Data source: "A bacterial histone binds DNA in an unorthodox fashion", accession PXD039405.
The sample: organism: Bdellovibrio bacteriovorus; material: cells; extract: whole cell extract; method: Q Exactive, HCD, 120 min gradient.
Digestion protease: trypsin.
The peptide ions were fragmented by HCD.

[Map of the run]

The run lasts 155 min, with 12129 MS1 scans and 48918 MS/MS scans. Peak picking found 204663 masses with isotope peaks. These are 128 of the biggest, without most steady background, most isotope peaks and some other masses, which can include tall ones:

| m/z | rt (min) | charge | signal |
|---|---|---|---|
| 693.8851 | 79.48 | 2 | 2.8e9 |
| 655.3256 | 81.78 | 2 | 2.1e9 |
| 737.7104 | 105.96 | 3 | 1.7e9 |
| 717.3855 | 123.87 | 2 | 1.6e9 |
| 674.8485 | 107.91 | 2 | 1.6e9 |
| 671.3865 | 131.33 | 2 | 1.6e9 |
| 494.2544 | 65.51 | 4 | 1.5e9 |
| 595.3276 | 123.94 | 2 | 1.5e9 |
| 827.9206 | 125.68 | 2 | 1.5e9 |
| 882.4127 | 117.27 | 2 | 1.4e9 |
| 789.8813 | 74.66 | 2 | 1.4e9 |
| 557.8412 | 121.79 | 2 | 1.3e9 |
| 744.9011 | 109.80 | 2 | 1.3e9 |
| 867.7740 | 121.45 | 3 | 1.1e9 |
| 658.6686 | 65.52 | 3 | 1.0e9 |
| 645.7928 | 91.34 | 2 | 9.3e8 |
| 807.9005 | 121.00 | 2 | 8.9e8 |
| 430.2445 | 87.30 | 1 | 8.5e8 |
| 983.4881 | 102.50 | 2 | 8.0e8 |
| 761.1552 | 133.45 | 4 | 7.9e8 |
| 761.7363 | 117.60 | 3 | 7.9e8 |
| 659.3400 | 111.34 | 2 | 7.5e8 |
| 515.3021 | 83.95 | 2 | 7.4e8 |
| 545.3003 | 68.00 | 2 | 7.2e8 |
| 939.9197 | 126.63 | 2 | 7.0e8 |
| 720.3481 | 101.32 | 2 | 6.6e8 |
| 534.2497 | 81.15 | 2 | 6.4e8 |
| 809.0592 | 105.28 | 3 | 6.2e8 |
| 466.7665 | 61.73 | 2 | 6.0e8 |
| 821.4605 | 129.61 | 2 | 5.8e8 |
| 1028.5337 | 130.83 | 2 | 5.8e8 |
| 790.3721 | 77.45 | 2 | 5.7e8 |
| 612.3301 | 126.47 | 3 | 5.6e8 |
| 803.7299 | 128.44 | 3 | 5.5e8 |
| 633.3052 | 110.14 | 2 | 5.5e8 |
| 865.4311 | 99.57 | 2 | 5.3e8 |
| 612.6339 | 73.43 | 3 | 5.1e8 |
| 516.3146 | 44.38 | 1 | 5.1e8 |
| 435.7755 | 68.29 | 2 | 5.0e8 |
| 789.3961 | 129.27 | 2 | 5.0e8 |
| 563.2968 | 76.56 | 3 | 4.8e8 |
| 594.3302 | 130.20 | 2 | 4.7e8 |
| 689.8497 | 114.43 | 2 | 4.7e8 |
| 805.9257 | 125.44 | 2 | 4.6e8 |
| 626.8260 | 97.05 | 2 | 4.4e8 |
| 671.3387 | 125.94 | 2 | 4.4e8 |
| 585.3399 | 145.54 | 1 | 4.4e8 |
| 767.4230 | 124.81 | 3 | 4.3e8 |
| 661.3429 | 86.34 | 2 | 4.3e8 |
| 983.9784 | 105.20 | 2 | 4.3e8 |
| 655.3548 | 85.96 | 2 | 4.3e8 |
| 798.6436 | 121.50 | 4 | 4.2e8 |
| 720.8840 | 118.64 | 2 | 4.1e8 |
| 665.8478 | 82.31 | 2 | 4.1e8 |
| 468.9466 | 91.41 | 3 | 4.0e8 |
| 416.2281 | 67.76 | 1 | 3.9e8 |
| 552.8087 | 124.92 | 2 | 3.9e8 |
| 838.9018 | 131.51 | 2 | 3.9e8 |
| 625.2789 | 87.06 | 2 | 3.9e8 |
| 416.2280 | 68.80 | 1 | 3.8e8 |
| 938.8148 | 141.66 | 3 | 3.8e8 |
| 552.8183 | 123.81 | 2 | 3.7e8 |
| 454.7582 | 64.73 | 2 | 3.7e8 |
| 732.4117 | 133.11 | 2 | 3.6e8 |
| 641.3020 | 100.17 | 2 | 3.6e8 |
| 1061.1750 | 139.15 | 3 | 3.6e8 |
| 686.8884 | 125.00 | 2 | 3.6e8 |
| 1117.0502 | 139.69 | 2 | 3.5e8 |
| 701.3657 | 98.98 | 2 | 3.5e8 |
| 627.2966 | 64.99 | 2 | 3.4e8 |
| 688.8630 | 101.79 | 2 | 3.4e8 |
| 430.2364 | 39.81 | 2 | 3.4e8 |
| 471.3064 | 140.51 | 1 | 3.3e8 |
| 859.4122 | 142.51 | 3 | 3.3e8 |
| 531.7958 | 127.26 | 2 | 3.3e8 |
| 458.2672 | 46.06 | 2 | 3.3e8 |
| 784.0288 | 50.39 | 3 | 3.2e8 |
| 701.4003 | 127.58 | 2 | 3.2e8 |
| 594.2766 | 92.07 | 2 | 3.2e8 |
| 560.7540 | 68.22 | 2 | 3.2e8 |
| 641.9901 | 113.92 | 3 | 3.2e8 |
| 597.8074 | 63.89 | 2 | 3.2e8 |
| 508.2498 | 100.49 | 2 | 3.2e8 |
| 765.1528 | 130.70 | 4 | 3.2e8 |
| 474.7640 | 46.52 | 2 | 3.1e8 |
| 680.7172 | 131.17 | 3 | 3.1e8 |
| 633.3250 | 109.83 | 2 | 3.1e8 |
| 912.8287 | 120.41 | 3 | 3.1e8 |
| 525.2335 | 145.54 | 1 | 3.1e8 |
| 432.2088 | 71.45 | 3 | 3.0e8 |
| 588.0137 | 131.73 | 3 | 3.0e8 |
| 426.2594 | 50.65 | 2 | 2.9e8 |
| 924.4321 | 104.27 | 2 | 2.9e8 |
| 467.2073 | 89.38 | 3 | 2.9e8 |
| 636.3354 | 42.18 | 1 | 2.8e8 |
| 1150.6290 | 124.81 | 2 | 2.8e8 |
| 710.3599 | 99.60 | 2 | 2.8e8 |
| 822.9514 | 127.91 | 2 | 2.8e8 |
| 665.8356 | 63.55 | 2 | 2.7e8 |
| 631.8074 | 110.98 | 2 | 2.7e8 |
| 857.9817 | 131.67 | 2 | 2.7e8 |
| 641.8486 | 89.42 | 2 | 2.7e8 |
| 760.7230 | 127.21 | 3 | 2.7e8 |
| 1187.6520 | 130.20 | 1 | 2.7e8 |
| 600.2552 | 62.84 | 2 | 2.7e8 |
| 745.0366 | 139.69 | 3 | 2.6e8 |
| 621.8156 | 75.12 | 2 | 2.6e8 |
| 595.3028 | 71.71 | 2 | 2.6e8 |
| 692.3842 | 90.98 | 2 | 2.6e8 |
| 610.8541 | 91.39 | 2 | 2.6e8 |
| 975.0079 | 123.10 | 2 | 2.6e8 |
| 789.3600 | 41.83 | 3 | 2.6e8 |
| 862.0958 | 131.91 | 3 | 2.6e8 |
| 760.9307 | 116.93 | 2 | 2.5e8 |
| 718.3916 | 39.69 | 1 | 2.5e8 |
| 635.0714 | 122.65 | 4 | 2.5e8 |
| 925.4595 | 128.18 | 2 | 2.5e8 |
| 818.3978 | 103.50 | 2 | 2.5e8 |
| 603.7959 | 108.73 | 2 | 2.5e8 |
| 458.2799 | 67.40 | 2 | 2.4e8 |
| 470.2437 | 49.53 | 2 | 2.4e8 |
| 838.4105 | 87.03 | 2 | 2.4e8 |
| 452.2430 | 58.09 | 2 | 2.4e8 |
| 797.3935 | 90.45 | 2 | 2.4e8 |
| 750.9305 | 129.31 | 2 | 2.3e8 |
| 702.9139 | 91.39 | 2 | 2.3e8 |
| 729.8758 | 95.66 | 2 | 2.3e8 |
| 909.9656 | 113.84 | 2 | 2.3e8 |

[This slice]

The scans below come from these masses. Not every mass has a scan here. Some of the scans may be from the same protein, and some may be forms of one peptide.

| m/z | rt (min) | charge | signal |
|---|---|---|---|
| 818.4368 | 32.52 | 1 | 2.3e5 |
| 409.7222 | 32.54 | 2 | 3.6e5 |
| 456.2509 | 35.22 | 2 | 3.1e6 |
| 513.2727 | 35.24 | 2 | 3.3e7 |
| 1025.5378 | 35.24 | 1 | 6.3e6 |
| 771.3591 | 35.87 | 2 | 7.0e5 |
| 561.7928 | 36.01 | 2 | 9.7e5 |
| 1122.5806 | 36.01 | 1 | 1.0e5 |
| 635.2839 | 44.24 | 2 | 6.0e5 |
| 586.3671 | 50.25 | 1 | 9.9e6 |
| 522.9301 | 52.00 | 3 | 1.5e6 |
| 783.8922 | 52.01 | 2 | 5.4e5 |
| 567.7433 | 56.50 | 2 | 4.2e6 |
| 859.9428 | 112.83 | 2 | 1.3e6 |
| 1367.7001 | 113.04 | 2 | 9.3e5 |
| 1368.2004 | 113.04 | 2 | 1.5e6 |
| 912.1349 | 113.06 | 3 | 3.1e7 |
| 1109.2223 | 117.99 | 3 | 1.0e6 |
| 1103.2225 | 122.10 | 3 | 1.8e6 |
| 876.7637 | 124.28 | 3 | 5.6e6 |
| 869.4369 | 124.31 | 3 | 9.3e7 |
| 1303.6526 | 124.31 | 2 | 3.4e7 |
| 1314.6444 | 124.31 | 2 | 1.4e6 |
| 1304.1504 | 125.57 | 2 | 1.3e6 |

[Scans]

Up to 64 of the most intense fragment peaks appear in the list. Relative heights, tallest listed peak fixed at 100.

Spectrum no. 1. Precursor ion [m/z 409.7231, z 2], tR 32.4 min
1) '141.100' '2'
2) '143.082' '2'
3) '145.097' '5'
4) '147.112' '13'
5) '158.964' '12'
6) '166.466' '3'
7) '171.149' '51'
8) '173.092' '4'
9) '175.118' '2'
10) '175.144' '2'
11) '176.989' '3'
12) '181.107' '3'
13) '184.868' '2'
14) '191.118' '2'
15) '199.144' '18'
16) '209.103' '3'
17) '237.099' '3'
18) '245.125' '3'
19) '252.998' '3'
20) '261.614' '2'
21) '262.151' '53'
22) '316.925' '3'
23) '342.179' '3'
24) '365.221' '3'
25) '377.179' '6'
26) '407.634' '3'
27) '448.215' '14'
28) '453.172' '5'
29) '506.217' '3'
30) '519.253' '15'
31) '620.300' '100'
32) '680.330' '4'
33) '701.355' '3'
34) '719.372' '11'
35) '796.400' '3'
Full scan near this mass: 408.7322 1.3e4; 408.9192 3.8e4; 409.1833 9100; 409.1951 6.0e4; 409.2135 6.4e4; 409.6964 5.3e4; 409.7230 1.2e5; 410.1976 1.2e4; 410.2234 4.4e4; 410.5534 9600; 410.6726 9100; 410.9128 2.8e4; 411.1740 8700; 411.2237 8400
Peak identities: 175.118 is y1 +R | 262.151 is y2 +S | 377.179 is y3 +D | 448.215 is y4 +A | 519.253 is y5 +A | 620.300 is y6 +T | 719.372 is y7 +V | 199.144 is b2 +VV | 245.125 is y2-NH3 | 701.355 is y7-H2O | 171.149 is a2 | 143.082 is internal AA | 145.097 is internal TA-CO | 173.092 is internal TA
Shortlist:
#1 VVTAADSR 0.99
Source protein: FecR protein domain-containing protein (Bd2642, Q6MJX4)

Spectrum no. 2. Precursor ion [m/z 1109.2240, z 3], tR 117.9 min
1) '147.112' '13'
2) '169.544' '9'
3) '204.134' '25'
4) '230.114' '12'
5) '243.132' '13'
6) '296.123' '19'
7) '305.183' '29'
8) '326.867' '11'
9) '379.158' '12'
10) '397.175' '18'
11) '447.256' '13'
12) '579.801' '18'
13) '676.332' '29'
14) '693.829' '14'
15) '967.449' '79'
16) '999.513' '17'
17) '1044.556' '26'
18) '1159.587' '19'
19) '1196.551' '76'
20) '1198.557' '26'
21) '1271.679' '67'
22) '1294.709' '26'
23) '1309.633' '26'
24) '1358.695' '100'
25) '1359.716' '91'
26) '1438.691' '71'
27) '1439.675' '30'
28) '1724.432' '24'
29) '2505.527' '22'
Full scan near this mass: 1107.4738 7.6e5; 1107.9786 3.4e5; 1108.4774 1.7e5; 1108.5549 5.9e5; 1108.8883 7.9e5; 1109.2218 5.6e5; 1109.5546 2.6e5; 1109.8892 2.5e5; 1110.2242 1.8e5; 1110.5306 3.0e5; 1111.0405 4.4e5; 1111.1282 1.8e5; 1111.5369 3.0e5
Peak identities: 147.112 is y1 +K | 204.134 is y2 +G | 305.183 is y3 +T | 447.256 is y5 +AA | 676.332 is y7 +ND | 967.449 is y9 +YQ | 1196.551 is y11 +TQ | 1309.633 is y12 +I | 1438.691 is y13 +E | 1044.556 is b9 | 579.801 is b10++ +N | 1271.679 is b11 +L | 1358.695 is b12 +S | 1294.709 is b12-CH4SO | 999.513 is b18-NH3++ | 230.114 is internal TQ | 243.132 is internal IE
Shortlist:
#1 IVM(+15.99)SDRNVLNLSPDTTIEITQYQNDAATGK isolated at M+2 0.90
Source protein: FecR protein domain-containing protein (Bd2642, Q6MJX4)

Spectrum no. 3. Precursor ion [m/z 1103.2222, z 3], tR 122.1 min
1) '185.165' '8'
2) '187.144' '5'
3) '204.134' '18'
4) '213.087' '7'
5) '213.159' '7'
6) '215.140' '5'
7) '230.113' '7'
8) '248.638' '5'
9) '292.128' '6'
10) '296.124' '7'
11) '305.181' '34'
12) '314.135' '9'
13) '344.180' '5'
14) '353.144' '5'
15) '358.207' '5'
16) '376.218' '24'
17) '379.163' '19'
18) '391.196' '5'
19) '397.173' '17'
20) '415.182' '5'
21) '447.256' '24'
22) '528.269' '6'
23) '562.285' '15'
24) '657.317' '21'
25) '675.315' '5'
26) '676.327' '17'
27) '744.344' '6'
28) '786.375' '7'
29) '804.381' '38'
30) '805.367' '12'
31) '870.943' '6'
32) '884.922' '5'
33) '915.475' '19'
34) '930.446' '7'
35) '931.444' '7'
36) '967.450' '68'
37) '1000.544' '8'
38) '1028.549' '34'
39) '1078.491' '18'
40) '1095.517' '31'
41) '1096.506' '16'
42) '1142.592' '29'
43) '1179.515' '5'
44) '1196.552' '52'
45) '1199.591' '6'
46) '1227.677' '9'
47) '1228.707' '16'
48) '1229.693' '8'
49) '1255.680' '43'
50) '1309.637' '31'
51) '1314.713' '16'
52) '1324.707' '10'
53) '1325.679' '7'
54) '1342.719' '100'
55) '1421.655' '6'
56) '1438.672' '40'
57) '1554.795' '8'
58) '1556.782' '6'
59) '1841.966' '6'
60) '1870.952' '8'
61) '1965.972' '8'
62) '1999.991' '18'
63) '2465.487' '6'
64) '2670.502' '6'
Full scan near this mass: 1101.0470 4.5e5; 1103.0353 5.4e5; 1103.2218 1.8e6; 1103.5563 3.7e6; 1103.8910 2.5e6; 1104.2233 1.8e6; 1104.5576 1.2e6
Peak identities: 204.134 is y2 +GK | 305.181 is y3 +T | 376.218 is y4 +A | 447.256 is y5 +A | 562.285 is y6 +D | 676.327 is y7 +N | 804.381 is y8 +Q | 967.450 is y9 +Y | 1095.517 is y10 +Q | 1196.552 is y11 +T | 1309.637 is y12 +I | 1438.672 is y13 +E | 213.159 is b2 +IV | 915.475 is b8 | 1028.549 is b9 +L | 1142.592 is b10 +N | 1255.680 is b11 +L | 1342.719 is b12 +S | 1554.795 is b14 +PD | 358.207 is y4-H2O | 786.375 is y8-H2O | 1078.491 is y10-NH3 | 1179.515 is y11-NH3 | 1421.655 is y13-NH3 | 1324.707 is b12-H2O | 1325.679 is b12-NH3 | 185.165 is a2 | 1314.713 is a12 | 187.144 is internal TI-CO | 213.087 is internal PD | 215.140 is internal TI | 230.113 is internal TQ | 292.128 is internal QY | 296.124 is internal PDT-H2O | 314.135 is internal PDT | 344.180 is internal TIE | 415.182 is internal PDTT | 528.269 is internal PDTTI
Shortlist:
#1 IVMSDRNVLNLSPDTTIEITQYQNDAATGK 0.99
Source protein: FecR protein domain-containing protein (Bd2642, Q6MJX4)

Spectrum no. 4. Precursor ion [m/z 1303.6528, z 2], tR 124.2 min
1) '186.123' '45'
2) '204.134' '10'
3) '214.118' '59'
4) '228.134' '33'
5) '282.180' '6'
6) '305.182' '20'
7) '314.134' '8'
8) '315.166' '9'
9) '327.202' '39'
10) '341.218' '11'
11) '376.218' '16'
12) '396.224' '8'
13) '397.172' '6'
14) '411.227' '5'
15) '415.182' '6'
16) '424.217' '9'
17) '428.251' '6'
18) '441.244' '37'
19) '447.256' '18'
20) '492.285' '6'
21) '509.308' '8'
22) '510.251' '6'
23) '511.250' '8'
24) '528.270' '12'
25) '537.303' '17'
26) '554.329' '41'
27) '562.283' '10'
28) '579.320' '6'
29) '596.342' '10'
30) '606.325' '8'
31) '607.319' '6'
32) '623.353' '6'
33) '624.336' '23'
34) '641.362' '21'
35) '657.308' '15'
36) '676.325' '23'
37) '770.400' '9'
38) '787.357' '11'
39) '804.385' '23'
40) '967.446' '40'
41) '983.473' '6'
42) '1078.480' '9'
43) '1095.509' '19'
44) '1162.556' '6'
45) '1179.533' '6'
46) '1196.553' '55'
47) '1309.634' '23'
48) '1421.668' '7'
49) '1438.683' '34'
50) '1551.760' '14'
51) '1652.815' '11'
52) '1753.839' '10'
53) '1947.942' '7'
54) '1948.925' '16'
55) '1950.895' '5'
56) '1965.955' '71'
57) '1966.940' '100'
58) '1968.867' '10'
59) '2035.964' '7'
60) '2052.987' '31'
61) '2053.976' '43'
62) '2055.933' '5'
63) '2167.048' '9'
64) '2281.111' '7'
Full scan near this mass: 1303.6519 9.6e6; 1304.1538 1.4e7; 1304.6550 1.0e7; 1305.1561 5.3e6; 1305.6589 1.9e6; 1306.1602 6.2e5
Relative to scan 3, this peptide measures about 701.35 Da lighter. Recurring here: that scan's y6, y7, y8, y9, y10, y11, y12 and y13. Moved by the same mass: that scan's b8 to 214.118 (b2 here), b9 to 327.202 (b3 here), b10 to 441.244 (b4 here), b11 to 554.329 (b5 here), b12 to 641.362 (b6 here).
Peak identities: 204.134 is y2 +GK | 305.182 is y3 +T | 376.218 is y4 +A | 447.256 is y5 +A | 562.283 is y6 +D | 676.325 is y7 +N | 804.385 is y8 +Q | 967.446 is y9 +Y | 1095.509 is y10 +Q | 1196.553 is y11 +T | 1309.634 is y12 +I | 1438.683 is y13 +E | 1551.760 is y14 +I | 1652.815 is y15 +T | 983.473 is y18++ +PDT | 2052.987 is y19 +S | 214.118 is b2 +NV | 327.202 is b3 +L | 441.244 is b4 +N | 554.329 is b5 +L | 641.362 is b6 +S | 787.357 is y8-NH3 | 1078.480 is y10-NH3 | 1179.533 is y11-NH3 | 1947.942 is y18-H2O | 1948.925 is y18-NH3 | 424.217 is b4-NH3 | 537.303 is b5-NH3 | 623.353 is b6-H2O | 624.336 is b6-NH3 | 186.123 is a2 | 228.134 is internal LN | 314.134 is internal PDT | 315.166 is internal NLS | 341.218 is internal LNL | 415.182 is internal PDTT | 428.251 is internal LNLS | 657.308 is internal PDTTIE | 2053.976 is y19 iso1
Shortlist:
#1 NVLNLSPDTTIEITQYQNDAATGK 0.99
Source protein: FecR protein domain-containing protein (Bd2642, Q6MJX4)

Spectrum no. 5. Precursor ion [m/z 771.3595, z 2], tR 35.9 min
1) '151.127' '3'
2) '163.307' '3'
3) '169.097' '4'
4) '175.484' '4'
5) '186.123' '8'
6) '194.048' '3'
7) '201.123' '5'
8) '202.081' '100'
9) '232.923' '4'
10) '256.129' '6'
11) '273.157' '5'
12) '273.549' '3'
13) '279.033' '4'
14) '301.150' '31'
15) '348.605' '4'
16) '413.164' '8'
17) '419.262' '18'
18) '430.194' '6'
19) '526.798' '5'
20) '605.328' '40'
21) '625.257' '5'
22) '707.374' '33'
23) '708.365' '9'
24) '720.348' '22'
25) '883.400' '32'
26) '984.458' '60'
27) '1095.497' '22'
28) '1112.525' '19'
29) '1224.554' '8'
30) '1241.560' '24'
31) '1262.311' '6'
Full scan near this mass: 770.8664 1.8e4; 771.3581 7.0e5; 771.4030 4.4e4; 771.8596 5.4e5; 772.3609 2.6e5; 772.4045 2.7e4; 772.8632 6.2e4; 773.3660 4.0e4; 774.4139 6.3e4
Peak identities: 419.262 is y3 +KSK(+57.02) | 605.328 is y5 +GE | 720.348 is y6 +D | 883.400 is y7 +Y | 984.458 is y8 +T | 1112.525 is y9 +Q | 1241.560 is y10 +E | 202.081 is b2 +SN | 301.150 is b3 +V | 430.194 is b4 +E | 186.123 is y1-H2O | 1095.497 is y9-NH3 | 1224.554 is y10-NH3 | 413.164 is b4-NH3 | 273.157 is a3
Shortlist:
#1 SNVEQTYDGEKSK(+57.02) 0.50
#2 SNVEQTYDGEK(+57.02)SK 0.20
Too few site-determining ions to place the modification firmly.
Source protein: FecR protein domain-containing protein (Bd2642, Q6MJX4), if the peptide is right

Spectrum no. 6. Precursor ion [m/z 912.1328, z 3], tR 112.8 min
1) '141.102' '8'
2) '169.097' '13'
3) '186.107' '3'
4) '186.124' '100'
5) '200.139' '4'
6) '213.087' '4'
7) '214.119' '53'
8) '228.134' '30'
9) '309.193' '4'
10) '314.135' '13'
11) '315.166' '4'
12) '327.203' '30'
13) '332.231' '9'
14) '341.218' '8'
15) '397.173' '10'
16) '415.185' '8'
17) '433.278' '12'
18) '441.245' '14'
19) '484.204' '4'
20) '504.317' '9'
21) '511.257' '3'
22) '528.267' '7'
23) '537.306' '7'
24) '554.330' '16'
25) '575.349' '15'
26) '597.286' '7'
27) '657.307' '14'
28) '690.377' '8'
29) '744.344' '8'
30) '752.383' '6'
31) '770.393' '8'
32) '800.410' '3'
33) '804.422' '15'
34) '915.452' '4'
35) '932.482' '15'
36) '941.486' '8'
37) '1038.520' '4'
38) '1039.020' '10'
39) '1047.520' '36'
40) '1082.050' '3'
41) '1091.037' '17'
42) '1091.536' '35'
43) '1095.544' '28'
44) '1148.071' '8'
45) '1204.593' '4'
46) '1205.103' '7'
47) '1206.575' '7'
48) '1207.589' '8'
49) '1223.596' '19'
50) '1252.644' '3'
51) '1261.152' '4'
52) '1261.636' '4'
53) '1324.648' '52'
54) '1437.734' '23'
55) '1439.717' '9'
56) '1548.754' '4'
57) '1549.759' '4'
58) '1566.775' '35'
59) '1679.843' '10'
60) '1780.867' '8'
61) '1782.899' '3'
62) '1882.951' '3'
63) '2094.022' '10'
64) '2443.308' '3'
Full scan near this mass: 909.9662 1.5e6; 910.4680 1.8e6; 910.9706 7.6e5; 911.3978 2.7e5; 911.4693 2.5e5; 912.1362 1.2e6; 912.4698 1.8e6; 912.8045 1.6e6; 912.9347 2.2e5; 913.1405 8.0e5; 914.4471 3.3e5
Against scan 4, the neutral mass is about 128.09 Da heavier. Recurring here: scan 4's b2, b3, b4 and b5. Shifted by that mass: scan 4's y3 to 433.278 (y4 here), y4 to 504.317 (y5 here), y5 to 575.349 (y6 here), y6 to 690.377 (y7 here), y7 to 804.422 (y8 here).
Peak identities: 332.231 is y3 +GKK | 433.278 is y4 +T | 504.317 is y5 +A | 575.349 is y6 +A | 690.377 is y7 +D | 804.422 is y8 +N | 932.482 is y9 +Q | 1095.544 is y10 +Y | 1223.596 is y11 +Q | 1324.648 is y12 +T | 1437.734 is y13 +I | 1566.775 is y14 +E | 1679.843 is y15 +I | 941.486 is y17++ +TT | 2094.022 is y19 +PD | 1047.520 is y19++ | 1091.037 is y20++ +S | 1204.593 is y22++ +NL | 1261.152 is y23++ +L | 214.119 is b2 +NV | 327.203 is b3 +L | 441.245 is b4 +N | 554.330 is b5 +L | 915.452 is y9-NH3 | 1206.575 is y11-NH3 | 1548.754 is y14-H2O | 1549.759 is y14-NH3 | 1039.020 is y19-NH3++ | 1252.644 is y23-NH3++ | 309.193 is b3-H2O | 537.306 is b5-NH3 | 1038.520 is b10-NH3 | 186.124 is a2 | 200.139 is internal LN-CO | 213.087 is internal PD | 228.134 is internal LN | 314.135 is internal PDT | 315.166 is internal NLS | 341.218 is internal LNL | 415.185 is internal PDTT | 528.267 is internal PDTTI | 657.307 is internal PDTTIE | 1091.536 is y20++ iso1 | 1205.103 is y22++ iso1
Shortlist:
#1 NVLNLSPDTTIEITQYQNDAATGKK 0.99
Source protein: FecR protein domain-containing protein (Bd2642, Q6MJX4)

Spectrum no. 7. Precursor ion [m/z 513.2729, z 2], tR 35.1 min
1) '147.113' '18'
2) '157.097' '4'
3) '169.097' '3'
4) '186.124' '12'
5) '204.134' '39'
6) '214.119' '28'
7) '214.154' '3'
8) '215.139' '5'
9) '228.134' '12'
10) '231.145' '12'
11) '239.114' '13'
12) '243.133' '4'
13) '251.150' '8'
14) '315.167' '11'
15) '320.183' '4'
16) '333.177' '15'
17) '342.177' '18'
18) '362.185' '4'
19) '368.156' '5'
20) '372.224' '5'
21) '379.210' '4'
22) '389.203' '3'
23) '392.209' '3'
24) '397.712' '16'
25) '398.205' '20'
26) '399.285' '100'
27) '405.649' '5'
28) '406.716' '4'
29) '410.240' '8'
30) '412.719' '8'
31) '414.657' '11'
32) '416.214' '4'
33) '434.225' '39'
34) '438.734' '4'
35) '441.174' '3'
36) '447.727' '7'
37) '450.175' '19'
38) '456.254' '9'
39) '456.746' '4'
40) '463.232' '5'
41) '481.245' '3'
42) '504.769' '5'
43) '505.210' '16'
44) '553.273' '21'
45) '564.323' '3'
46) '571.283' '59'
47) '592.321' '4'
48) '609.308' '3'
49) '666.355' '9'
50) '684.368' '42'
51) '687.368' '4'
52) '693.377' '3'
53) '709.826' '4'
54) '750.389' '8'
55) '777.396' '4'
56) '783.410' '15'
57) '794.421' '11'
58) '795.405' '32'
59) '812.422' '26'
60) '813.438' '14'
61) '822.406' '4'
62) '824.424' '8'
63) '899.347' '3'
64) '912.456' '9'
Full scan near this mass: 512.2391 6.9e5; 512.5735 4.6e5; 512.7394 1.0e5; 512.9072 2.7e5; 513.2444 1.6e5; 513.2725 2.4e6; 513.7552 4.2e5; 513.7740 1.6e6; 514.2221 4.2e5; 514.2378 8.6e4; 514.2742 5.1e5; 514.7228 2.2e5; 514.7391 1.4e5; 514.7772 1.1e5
Peak identities: 147.113 is y1 +K | 204.134 is y2 +G | 333.177 is y3 +E | 434.225 is y4 +T | 571.283 is y5 +H | 684.368 is y6 +I | 812.422 is y7 +Q | 406.716 is y7++ | 456.254 is y8++ +V | 214.119 is b3 +GGV | 342.177 is b4 +Q | 592.321 is b6 +IH | 822.406 is b8 +TE | 315.167 is y3-H2O | 416.214 is y4-H2O | 553.273 is y5-H2O | 666.355 is y6-H2O | 794.421 is y7-H2O | 795.405 is y7-NH3 | 397.712 is y7-H2O++ | 398.205 is y7-NH3++ | 186.124 is a3 | 564.323 is a6 | 157.097 is internal GV | 228.134 is internal VQ | 239.114 is internal HT | 251.150 is internal IH | 368.156 is internal HTE | 379.210 is internal QIH
Shortlist:
#1 GGVQIHTEGK 0.99
Source protein: FecR protein domain-containing protein (Bd2642, Q6MJX4)

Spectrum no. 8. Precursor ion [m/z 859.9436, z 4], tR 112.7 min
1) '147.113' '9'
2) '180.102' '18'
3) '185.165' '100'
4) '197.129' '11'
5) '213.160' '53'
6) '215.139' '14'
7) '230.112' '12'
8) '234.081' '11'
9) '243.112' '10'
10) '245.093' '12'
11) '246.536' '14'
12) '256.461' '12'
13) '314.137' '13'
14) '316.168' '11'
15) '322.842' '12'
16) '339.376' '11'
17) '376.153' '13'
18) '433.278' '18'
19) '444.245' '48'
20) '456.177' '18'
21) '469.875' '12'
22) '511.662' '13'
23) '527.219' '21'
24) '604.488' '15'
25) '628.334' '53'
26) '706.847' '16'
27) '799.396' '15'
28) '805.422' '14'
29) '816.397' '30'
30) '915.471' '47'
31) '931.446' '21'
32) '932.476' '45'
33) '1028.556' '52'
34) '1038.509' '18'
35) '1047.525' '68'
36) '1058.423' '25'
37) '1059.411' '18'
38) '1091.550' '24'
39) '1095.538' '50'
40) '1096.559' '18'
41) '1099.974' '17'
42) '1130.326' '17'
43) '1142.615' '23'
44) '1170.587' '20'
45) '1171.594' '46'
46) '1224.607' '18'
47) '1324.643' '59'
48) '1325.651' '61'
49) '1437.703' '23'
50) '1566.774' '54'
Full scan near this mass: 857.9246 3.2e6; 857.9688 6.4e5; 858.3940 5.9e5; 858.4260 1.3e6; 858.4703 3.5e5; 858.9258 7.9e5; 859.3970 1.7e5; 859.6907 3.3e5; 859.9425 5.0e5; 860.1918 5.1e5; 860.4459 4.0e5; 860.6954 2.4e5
Peak identities: 147.113 is y1 +K | 433.278 is y4 +TGK | 932.476 is y9 | 1095.538 is y10 +Y | 1324.643 is y12 +TQ | 1566.774 is y14 +EI | 1047.525 is y19++ | 213.160 is b2 +IV | 816.397 is b7 | 915.471 is b8 +V | 1028.556 is b9 +L | 1142.615 is b10 +N | 628.334 is b11++ +L | 1038.509 is y19-H2O++ | 185.165 is a2 | 197.129 is internal TI-H2O | 215.139 is internal TI | 230.112 is internal TQ | 314.137 is internal PDT | 1325.651 is y12 iso1
Shortlist:
#1 IVMSDRNVLNLSPDTTIEITQYQNDAATGKK isolated at M+1 0.90
Source protein: FecR protein domain-containing protein (Bd2642, Q6MJX4)

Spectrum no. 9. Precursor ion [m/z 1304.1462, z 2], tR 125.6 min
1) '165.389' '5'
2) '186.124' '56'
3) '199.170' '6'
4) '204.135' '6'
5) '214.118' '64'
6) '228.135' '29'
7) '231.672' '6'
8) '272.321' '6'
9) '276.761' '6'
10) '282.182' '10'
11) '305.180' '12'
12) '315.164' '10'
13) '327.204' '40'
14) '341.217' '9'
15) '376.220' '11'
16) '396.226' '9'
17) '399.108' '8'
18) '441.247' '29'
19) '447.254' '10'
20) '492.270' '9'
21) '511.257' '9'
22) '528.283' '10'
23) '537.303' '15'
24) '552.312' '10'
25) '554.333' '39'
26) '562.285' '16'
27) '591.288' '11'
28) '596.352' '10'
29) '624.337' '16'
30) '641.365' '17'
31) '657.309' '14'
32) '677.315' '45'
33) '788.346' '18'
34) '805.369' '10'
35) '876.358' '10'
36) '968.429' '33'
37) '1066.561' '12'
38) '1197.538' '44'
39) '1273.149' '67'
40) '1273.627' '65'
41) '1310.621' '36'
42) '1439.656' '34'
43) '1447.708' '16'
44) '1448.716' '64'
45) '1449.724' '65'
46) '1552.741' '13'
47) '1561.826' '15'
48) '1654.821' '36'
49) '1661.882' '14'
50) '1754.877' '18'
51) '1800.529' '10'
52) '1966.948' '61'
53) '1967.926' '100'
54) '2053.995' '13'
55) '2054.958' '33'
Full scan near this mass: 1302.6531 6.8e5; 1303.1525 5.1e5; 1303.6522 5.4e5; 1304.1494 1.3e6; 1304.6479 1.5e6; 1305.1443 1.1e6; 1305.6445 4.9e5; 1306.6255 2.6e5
Against scan 4, the neutral mass is about 0.99 Da heavier. Recurring here: scan 4's b4, b5, b6, y2, y3, y4, y5 and y6. Moved by the same mass: scan 4's y7 to 677.315, y8 to 805.369, y9 to 968.429, y11 to 1197.538, y12 to 1310.621.
Peak identities: 204.135 is y2 +GK | 305.180 is y3 +T | 376.220 is y4 +A | 447.254 is y5 +A | 562.285 is y6 +D | 677.315 is y7 +N(+0.98) | 805.369 is y8 +Q | 968.429 is y9 +Y | 1197.538 is y11 +TQ | 1310.621 is y12 +I | 1439.656 is y13 +E | 1552.741 is y14 +I | 1754.877 is y16 +TT | 1966.948 is y18 +PD | 2053.995 is y19 +S | 214.118 is b2 +NV | 327.204 is b3 +L | 441.247 is b4 +N | 554.333 is b5 +L | 641.365 is b6 +S | 788.346 is y8-NH3 | 537.303 is b5-NH3 | 624.337 is b6-NH3 | 186.124 is a2 | 228.135 is internal LN | 341.217 is internal LNL | 657.309 is internal PDTTIE
Shortlist:
#1 NVLNLSPDTTIEITQYQN(+0.98)DAATGK 0.99
Source protein: FecR protein domain-containing protein (Bd2642, Q6MJX4)

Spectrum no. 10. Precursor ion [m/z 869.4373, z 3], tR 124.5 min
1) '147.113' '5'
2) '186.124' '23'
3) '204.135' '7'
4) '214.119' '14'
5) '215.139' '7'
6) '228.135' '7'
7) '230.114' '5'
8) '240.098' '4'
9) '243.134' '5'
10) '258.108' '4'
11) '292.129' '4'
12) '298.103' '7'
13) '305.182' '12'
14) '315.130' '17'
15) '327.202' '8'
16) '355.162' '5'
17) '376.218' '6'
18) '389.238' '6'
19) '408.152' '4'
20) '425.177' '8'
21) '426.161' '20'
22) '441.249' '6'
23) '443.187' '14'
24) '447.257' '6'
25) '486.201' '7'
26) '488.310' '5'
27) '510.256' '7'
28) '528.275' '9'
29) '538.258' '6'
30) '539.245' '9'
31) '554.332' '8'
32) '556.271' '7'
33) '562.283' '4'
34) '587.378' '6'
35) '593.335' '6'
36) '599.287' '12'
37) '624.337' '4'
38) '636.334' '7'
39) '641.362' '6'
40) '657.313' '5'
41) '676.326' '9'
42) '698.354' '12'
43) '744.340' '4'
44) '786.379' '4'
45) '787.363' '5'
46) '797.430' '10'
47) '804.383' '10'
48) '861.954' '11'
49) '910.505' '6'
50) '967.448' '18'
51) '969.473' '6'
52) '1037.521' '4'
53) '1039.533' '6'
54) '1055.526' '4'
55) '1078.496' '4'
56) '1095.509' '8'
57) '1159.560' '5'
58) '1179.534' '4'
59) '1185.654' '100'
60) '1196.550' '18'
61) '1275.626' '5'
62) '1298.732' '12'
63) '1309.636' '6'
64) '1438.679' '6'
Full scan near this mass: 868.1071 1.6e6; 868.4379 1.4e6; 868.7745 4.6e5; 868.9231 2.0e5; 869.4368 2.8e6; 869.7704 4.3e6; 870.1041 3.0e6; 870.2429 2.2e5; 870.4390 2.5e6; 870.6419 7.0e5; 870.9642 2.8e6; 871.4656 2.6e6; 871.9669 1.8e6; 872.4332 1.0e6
The same neutral mass as scan 4, in a different charge state and at about the same time. Shared peaks include scan 4's y6, y7, y8, y9, y10, y11, y12 and y13.
Peak identities: 147.113 is y1 +K | 204.135 is y2 +G | 305.182 is y3 +T | 376.218 is y4 +A | 447.257 is y5 +A | 562.283 is y6 +D | 676.326 is y7 +N | 804.383 is y8 +Q | 967.448 is y9 +Y | 1095.509 is y10 +Q | 1196.550 is y11 +T | 1309.636 is y12 +I | 1438.679 is y13 +E | 214.119 is b2 +NV | 327.202 is b3 +L | 441.249 is b4 +N | 554.332 is b5 +L | 641.362 is b6 +S | 786.379 is y8-H2O | 787.363 is y8-NH3 | 1179.534 is y11-NH3 | 624.337 is b6-NH3 | 1037.521 is b10-H2O | 186.124 is a2 | 230.114 is internal ATG | 258.108 is internal DAA | 657.313 is internal PDTTIE
Shortlist:
#1 NVLNLSPDTTIEITQYQNDAATGK 0.99
Source protein: FecR protein domain-containing protein (Bd2642, Q6MJX4)

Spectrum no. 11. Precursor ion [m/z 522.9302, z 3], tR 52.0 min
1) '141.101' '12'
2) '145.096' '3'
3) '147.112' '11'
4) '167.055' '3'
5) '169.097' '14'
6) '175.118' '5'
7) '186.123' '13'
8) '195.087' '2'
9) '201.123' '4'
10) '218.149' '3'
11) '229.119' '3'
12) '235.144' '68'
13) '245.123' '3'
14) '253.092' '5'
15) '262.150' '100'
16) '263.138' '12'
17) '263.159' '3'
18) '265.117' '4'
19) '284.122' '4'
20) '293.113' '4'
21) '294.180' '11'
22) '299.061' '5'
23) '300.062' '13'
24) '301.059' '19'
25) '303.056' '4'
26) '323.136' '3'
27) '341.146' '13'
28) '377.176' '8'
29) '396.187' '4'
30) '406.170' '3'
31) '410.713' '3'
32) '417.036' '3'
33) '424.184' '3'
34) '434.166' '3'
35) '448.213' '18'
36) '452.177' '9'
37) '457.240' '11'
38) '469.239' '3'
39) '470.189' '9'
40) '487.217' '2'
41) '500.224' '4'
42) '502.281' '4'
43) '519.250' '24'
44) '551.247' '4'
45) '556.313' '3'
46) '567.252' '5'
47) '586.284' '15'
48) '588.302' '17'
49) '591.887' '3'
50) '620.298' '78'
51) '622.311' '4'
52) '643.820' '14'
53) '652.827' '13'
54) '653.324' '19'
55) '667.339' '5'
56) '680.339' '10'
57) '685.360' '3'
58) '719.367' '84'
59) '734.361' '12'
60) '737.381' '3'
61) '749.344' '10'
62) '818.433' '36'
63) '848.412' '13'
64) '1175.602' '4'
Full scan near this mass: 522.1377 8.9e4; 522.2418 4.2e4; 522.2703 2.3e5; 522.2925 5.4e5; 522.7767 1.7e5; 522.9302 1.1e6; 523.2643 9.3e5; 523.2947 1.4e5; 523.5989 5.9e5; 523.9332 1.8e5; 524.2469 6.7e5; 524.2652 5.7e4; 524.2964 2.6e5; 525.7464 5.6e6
Relative to scan 1, this peptide measures about 748.34 Da heavier. Shared peaks include that scan's y1, y2, y3, y4, y5, y6 and y7.
Peak identities: 175.118 is y1 +R | 262.150 is y2 +S | 377.176 is y3 +D | 448.213 is y4 +A | 519.250 is y5 +A | 620.298 is y6 +T | 719.367 is y7 +V | 818.433 is y8 +V | 502.281 is y9++ +K(+57.02) | 1175.602 is y11 +GD | 588.302 is y11++ | 652.827 is y12++ +E | 734.361 is y13++ +Y | 263.138 is b2 +VY | 749.344 is b6 | 848.412 is b7 +V | 653.324 is b12++ | 245.123 is y2-NH3 | 643.820 is y12-H2O++ | 235.144 is a2 | 201.123 is internal VT | 265.117 is internal YE-CO | 293.113 is internal YE | 457.240 is internal GDK(+57.02)V
Shortlist:
#1 VYEGDK(+57.02)VVTAADSR 0.90
Source protein: FecR protein domain-containing protein (Bd2642, Q6MJX4)

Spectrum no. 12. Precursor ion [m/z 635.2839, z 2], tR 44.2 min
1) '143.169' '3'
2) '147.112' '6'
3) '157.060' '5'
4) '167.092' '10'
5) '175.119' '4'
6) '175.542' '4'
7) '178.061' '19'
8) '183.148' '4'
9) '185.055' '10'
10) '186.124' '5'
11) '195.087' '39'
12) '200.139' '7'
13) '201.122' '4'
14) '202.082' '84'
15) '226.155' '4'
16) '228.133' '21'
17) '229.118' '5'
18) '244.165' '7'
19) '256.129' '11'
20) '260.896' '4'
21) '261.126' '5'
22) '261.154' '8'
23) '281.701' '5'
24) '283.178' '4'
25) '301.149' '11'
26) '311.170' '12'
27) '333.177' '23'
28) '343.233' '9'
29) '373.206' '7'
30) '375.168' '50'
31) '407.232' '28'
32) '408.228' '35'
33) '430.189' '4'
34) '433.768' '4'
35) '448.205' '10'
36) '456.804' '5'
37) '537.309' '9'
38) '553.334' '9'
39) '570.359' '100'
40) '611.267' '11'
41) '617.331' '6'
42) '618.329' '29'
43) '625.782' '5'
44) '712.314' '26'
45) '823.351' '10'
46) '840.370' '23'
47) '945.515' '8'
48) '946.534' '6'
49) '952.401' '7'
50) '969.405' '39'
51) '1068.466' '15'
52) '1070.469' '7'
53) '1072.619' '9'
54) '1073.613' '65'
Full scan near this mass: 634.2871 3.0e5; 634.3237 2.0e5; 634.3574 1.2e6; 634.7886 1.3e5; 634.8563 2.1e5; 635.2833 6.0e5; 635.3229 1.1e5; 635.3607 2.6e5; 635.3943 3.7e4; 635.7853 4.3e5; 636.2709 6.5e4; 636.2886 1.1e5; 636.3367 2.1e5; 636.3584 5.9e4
Peak identities: 147.112 is y1 +K | 333.177 is y3 +GE | 448.205 is y4 +D | 611.267 is y5 +Y | 712.314 is y6 +T | 840.370 is y7 +Q | 969.405 is y8 +E | 1068.466 is y9 +V | 202.082 is b2 +SN | 301.149 is b3 +V | 430.189 is b4 +E | 823.351 is y7-NH3 | 952.401 is y8-NH3 | 185.055 is b2-NH3
Shortlist:
#1 SNVEQTYDGEK 0.99
Source protein: FecR protein domain-containing protein (Bd2642, Q6MJX4)

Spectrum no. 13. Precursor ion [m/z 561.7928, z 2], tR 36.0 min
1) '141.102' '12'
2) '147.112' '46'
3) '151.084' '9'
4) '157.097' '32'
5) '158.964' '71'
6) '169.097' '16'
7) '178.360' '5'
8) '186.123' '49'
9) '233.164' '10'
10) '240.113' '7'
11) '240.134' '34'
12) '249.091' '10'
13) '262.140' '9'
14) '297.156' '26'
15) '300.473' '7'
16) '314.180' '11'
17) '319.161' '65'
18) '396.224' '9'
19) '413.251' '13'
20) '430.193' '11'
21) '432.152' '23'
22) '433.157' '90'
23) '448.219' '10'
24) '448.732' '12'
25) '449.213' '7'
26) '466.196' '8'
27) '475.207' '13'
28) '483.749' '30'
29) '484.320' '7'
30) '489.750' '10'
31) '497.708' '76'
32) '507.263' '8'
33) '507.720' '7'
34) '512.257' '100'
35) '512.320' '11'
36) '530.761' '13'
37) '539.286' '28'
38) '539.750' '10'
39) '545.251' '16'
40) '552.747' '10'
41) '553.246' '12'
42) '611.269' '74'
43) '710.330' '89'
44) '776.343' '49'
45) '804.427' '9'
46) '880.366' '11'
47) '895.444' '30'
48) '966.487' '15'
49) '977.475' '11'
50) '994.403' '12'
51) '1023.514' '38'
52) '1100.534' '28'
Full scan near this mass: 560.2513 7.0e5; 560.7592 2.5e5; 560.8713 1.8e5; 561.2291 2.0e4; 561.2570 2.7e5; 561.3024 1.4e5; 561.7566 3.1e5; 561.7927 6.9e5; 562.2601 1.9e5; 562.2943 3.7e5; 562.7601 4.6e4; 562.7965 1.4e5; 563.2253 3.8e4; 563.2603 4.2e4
Peak identities: 147.112 is y1 +K | 262.140 is y2 +D | 319.161 is y3 +G | 611.269 is y5 +YE | 710.330 is y6 +V | 895.444 is y7 +K(+57.02) | 966.487 is y8 +A | 483.749 is y8++ | 1023.514 is y9 +G | 512.257 is y9++ | 157.097 is b2 +VG | 413.251 is b4 +AK(+57.02) | 512.320 is b5 +V | 804.427 is b7 +YE | 430.193 is y4-H2O | 396.224 is b4-NH3 | 314.180 is internal GAK(+57.02)
Shortlist:
#1 VGAK(+57.02)VYEGDK 0.90
Source protein: FecR protein domain-containing protein (Bd2642, Q6MJX4)

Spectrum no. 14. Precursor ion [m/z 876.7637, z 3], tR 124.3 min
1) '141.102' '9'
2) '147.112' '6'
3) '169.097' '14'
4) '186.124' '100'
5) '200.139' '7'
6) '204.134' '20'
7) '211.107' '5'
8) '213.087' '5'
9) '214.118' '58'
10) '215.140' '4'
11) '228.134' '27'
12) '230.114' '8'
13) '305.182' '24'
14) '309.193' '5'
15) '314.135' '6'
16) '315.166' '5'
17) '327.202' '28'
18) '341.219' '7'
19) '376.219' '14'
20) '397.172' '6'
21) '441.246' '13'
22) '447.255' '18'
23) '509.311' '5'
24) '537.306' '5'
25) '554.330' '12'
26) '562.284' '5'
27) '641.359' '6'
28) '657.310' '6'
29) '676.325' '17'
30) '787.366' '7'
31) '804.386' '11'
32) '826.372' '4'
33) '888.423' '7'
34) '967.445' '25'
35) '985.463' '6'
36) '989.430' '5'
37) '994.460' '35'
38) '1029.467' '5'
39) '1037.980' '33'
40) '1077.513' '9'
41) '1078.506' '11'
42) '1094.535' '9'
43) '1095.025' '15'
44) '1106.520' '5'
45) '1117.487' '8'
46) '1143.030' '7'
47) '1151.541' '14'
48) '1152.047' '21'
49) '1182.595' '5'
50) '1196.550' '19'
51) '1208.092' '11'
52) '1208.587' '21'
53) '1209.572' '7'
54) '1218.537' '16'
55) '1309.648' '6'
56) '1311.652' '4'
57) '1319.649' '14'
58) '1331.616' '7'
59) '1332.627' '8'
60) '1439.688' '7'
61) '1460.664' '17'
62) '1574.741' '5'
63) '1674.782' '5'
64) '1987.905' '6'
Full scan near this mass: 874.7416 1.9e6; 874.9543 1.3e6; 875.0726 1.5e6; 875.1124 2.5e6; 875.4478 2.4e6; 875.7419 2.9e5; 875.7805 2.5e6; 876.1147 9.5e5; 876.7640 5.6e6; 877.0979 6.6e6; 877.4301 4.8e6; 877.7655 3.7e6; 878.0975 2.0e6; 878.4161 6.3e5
Relative to scan 4, this peptide measures about 21.98 Da heavier. The peaks in common include that scan's y4, y5, y6, y7, y8, y9, y11 and y12. Shifted by that mass, divided by the ion's charge: that scan's y13 to 1460.664, y15 to 1674.782, y18++ to 994.460.
Peak identities: 147.112 is y1 +K | 204.134 is y2 +G | 305.182 is y3 +T | 376.219 is y4 +A | 447.255 is y5 +A | 562.284 is y6 +D | 676.325 is y7 +N | 804.386 is y8 +Q | 967.445 is y9 +Y | 1196.550 is y11 +TQ | 1309.648 is y12 +I | 1460.664 is y13 +E(+21.98) | 787.366 is y14++ +I | 1674.782 is y15 +T | 888.423 is y16++ +T | 1987.905 is y18 +PD | 994.460 is y18++ | 1037.980 is y19++ +S | 1094.535 is y20++ +L | 1151.541 is y21++ +N | 1208.092 is y22++ +L | 214.118 is b2 +NV | 327.202 is b3 +L | 441.246 is b4 +N | 554.330 is b5 +L | 641.359 is b6 +S | 1319.649 is b12 | 985.463 is y18-H2O++ | 1029.467 is y19-NH3++ | 1143.030 is y21-NH3++ | 309.193 is b3-H2O | 537.306 is b5-NH3 | 186.124 is a2 | 200.139 is internal LN-CO | 213.087 is internal PD | 215.140 is internal TI | 228.134 is internal LN | 230.114 is internal TQ | 314.135 is internal PDT | 315.166 is internal NLS | 341.219 is internal LNL | 1152.047 is y21++ iso1 | 1208.587 is y22++ iso1
Shortlist:
#1 NVLNLSPDTTIEITQYQNDAATGK and a sodium ion in place of a proton (+21.982 Da), position not fixed by the fragments 0.90
Source protein: FecR protein domain-containing protein (Bd2642, Q6MJX4)

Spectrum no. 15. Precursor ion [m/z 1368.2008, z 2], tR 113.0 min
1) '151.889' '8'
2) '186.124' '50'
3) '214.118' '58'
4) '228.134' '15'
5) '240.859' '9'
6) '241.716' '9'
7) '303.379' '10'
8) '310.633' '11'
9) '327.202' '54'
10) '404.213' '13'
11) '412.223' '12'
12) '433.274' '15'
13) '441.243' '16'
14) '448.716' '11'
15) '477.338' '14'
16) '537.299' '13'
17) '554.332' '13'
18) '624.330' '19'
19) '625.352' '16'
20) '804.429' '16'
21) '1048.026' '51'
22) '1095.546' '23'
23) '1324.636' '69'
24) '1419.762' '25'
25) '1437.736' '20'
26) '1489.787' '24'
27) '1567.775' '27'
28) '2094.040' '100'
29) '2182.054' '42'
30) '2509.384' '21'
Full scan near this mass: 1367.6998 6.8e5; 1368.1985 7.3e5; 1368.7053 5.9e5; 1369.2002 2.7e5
Peak identities: 433.274 is y4 | 804.429 is y8 | 1095.546 is y10 +YQ | 1324.636 is y12 +TQ | 1437.736 is y13 +I | 2094.040 is y19 | 214.118 is b2 +NV | 327.202 is b3 +L | 441.243 is b4 +N | 554.332 is b5 +L | 537.299 is b5-NH3 | 624.330 is b6-NH3 | 186.124 is a2 | 228.134 is internal LN
Shortlist:
#1 NVLNLSPDTTIEITQYQNDAATGKK isolated at M+1 0.90
Source protein: FecR protein domain-containing protein (Bd2642, Q6MJX4)

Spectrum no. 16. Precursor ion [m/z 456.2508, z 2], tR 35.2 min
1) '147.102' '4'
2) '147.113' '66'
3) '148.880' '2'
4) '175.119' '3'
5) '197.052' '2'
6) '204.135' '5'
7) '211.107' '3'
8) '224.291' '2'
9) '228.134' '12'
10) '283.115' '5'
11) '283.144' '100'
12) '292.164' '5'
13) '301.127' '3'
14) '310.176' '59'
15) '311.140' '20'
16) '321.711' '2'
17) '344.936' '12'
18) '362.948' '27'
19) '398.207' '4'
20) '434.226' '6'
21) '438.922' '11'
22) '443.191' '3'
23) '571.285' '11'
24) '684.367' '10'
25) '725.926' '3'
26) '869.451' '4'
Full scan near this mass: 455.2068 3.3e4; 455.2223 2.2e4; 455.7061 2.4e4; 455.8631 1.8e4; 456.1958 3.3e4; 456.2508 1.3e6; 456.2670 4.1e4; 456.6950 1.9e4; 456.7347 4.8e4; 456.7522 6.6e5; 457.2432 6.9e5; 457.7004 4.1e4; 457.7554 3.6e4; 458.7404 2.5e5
Relative to scan 7, this peptide measures about 114.04 Da lighter. The two peak together, so the shorter may have broken off the longer in the ion source. Recurring here: scan 7's y1, y2, y4, y5 and y6. Moved by the same mass: that scan's b4 to 228.134 (b2 here).
Peak identities: 147.113 is y1 +K | 204.135 is y2 +G | 434.226 is y4 +TE | 571.285 is y5 +H | 684.367 is y6 +I | 228.134 is b2 +VQ | 398.207 is y7-NH3++ | 211.107 is b2-NH3
Shortlist:
#1 VQIHTEGK 0.99
Source protein: FecR protein domain-containing protein (Bd2642, Q6MJX4)

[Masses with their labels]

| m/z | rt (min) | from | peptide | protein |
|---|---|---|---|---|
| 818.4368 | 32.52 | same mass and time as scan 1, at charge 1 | VVTAADSR | FecR protein domain-containing protein (Q6MJX4) |
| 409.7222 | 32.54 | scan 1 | VVTAADSR | FecR protein domain-containing protein (Q6MJX4) |
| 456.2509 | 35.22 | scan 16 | VQIHTEGK | FecR protein domain-containing protein (Q6MJX4) |
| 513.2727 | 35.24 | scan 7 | GGVQIHTEGK | FecR protein domain-containing protein (Q6MJX4) |
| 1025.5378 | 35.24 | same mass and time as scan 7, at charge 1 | GGVQIHTEGK | FecR protein domain-containing protein (Q6MJX4) |
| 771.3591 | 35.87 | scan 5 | SNVEQTYDGEKSK(+57.02) (uncertain) | FecR protein domain-containing protein (Q6MJX4), if the peptide is right |
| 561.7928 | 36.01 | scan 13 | VGAK(+57.02)VYEGDK | FecR protein domain-containing protein (Q6MJX4) |
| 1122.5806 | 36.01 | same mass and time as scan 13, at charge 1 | VGAK(+57.02)VYEGDK | FecR protein domain-containing protein (Q6MJX4) |
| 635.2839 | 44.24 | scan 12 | SNVEQTYDGEK | FecR protein domain-containing protein (Q6MJX4) |
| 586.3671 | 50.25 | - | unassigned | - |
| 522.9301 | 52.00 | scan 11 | VYEGDK(+57.02)VVTAADSR | FecR protein domain-containing protein (Q6MJX4) |
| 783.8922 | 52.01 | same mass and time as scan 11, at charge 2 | VYEGDK(+57.02)VVTAADSR | FecR protein domain-containing protein (Q6MJX4) |
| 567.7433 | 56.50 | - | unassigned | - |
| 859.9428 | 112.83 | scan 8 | IVMSDRNVLNLSPDTTIEITQYQNDAATGKK isolated at M+1 | FecR protein domain-containing protein (Q6MJX4) |
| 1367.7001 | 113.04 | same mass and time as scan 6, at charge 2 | NVLNLSPDTTIEITQYQNDAATGKK | FecR protein domain-containing protein (Q6MJX4) |
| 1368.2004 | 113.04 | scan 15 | NVLNLSPDTTIEITQYQNDAATGKK isolated at M+1 | FecR protein domain-containing protein (Q6MJX4) |
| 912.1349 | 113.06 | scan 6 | NVLNLSPDTTIEITQYQNDAATGKK | FecR protein domain-containing protein (Q6MJX4) |
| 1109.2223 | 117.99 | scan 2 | IVM(+15.99)SDRNVLNLSPDTTIEITQYQNDAATGK isolated at M+2 | FecR protein domain-containing protein (Q6MJX4) |
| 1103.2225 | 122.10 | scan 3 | IVMSDRNVLNLSPDTTIEITQYQNDAATGK | FecR protein domain-containing protein (Q6MJX4) |
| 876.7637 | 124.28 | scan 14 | NVLNLSPDTTIEITQYQNDAATGK and a sodium ion in place of a proton (+21.982 Da), position not fixed by the fragments | FecR protein domain-containing protein (Q6MJX4) |
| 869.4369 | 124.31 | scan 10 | NVLNLSPDTTIEITQYQNDAATGK | FecR protein domain-containing protein (Q6MJX4) |
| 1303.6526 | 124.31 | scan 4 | NVLNLSPDTTIEITQYQNDAATGK | FecR protein domain-containing protein (Q6MJX4) |
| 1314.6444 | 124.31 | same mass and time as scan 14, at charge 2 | NVLNLSPDTTIEITQYQNDAATGK plus a sodium ion in place of a proton (+21.982 Da), site not determined | FecR protein domain-containing protein (Q6MJX4) |
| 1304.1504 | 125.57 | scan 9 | NVLNLSPDTTIEITQYQN(+0.98)DAATGK | FecR protein domain-containing protein (Q6MJX4) |

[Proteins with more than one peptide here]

- Scans 1, 2, 3, 4, 6, 7, 8, 9, 10, 11, 12, 13, 14, 15 and 16: 10 peptides of FecR protein domain-containing protein (Bd2642, Q6MJX4). These scans cover residues 31-40, 46-63, 66-96 and 109-119 of its 305 residues. Scan 5 may belong here too.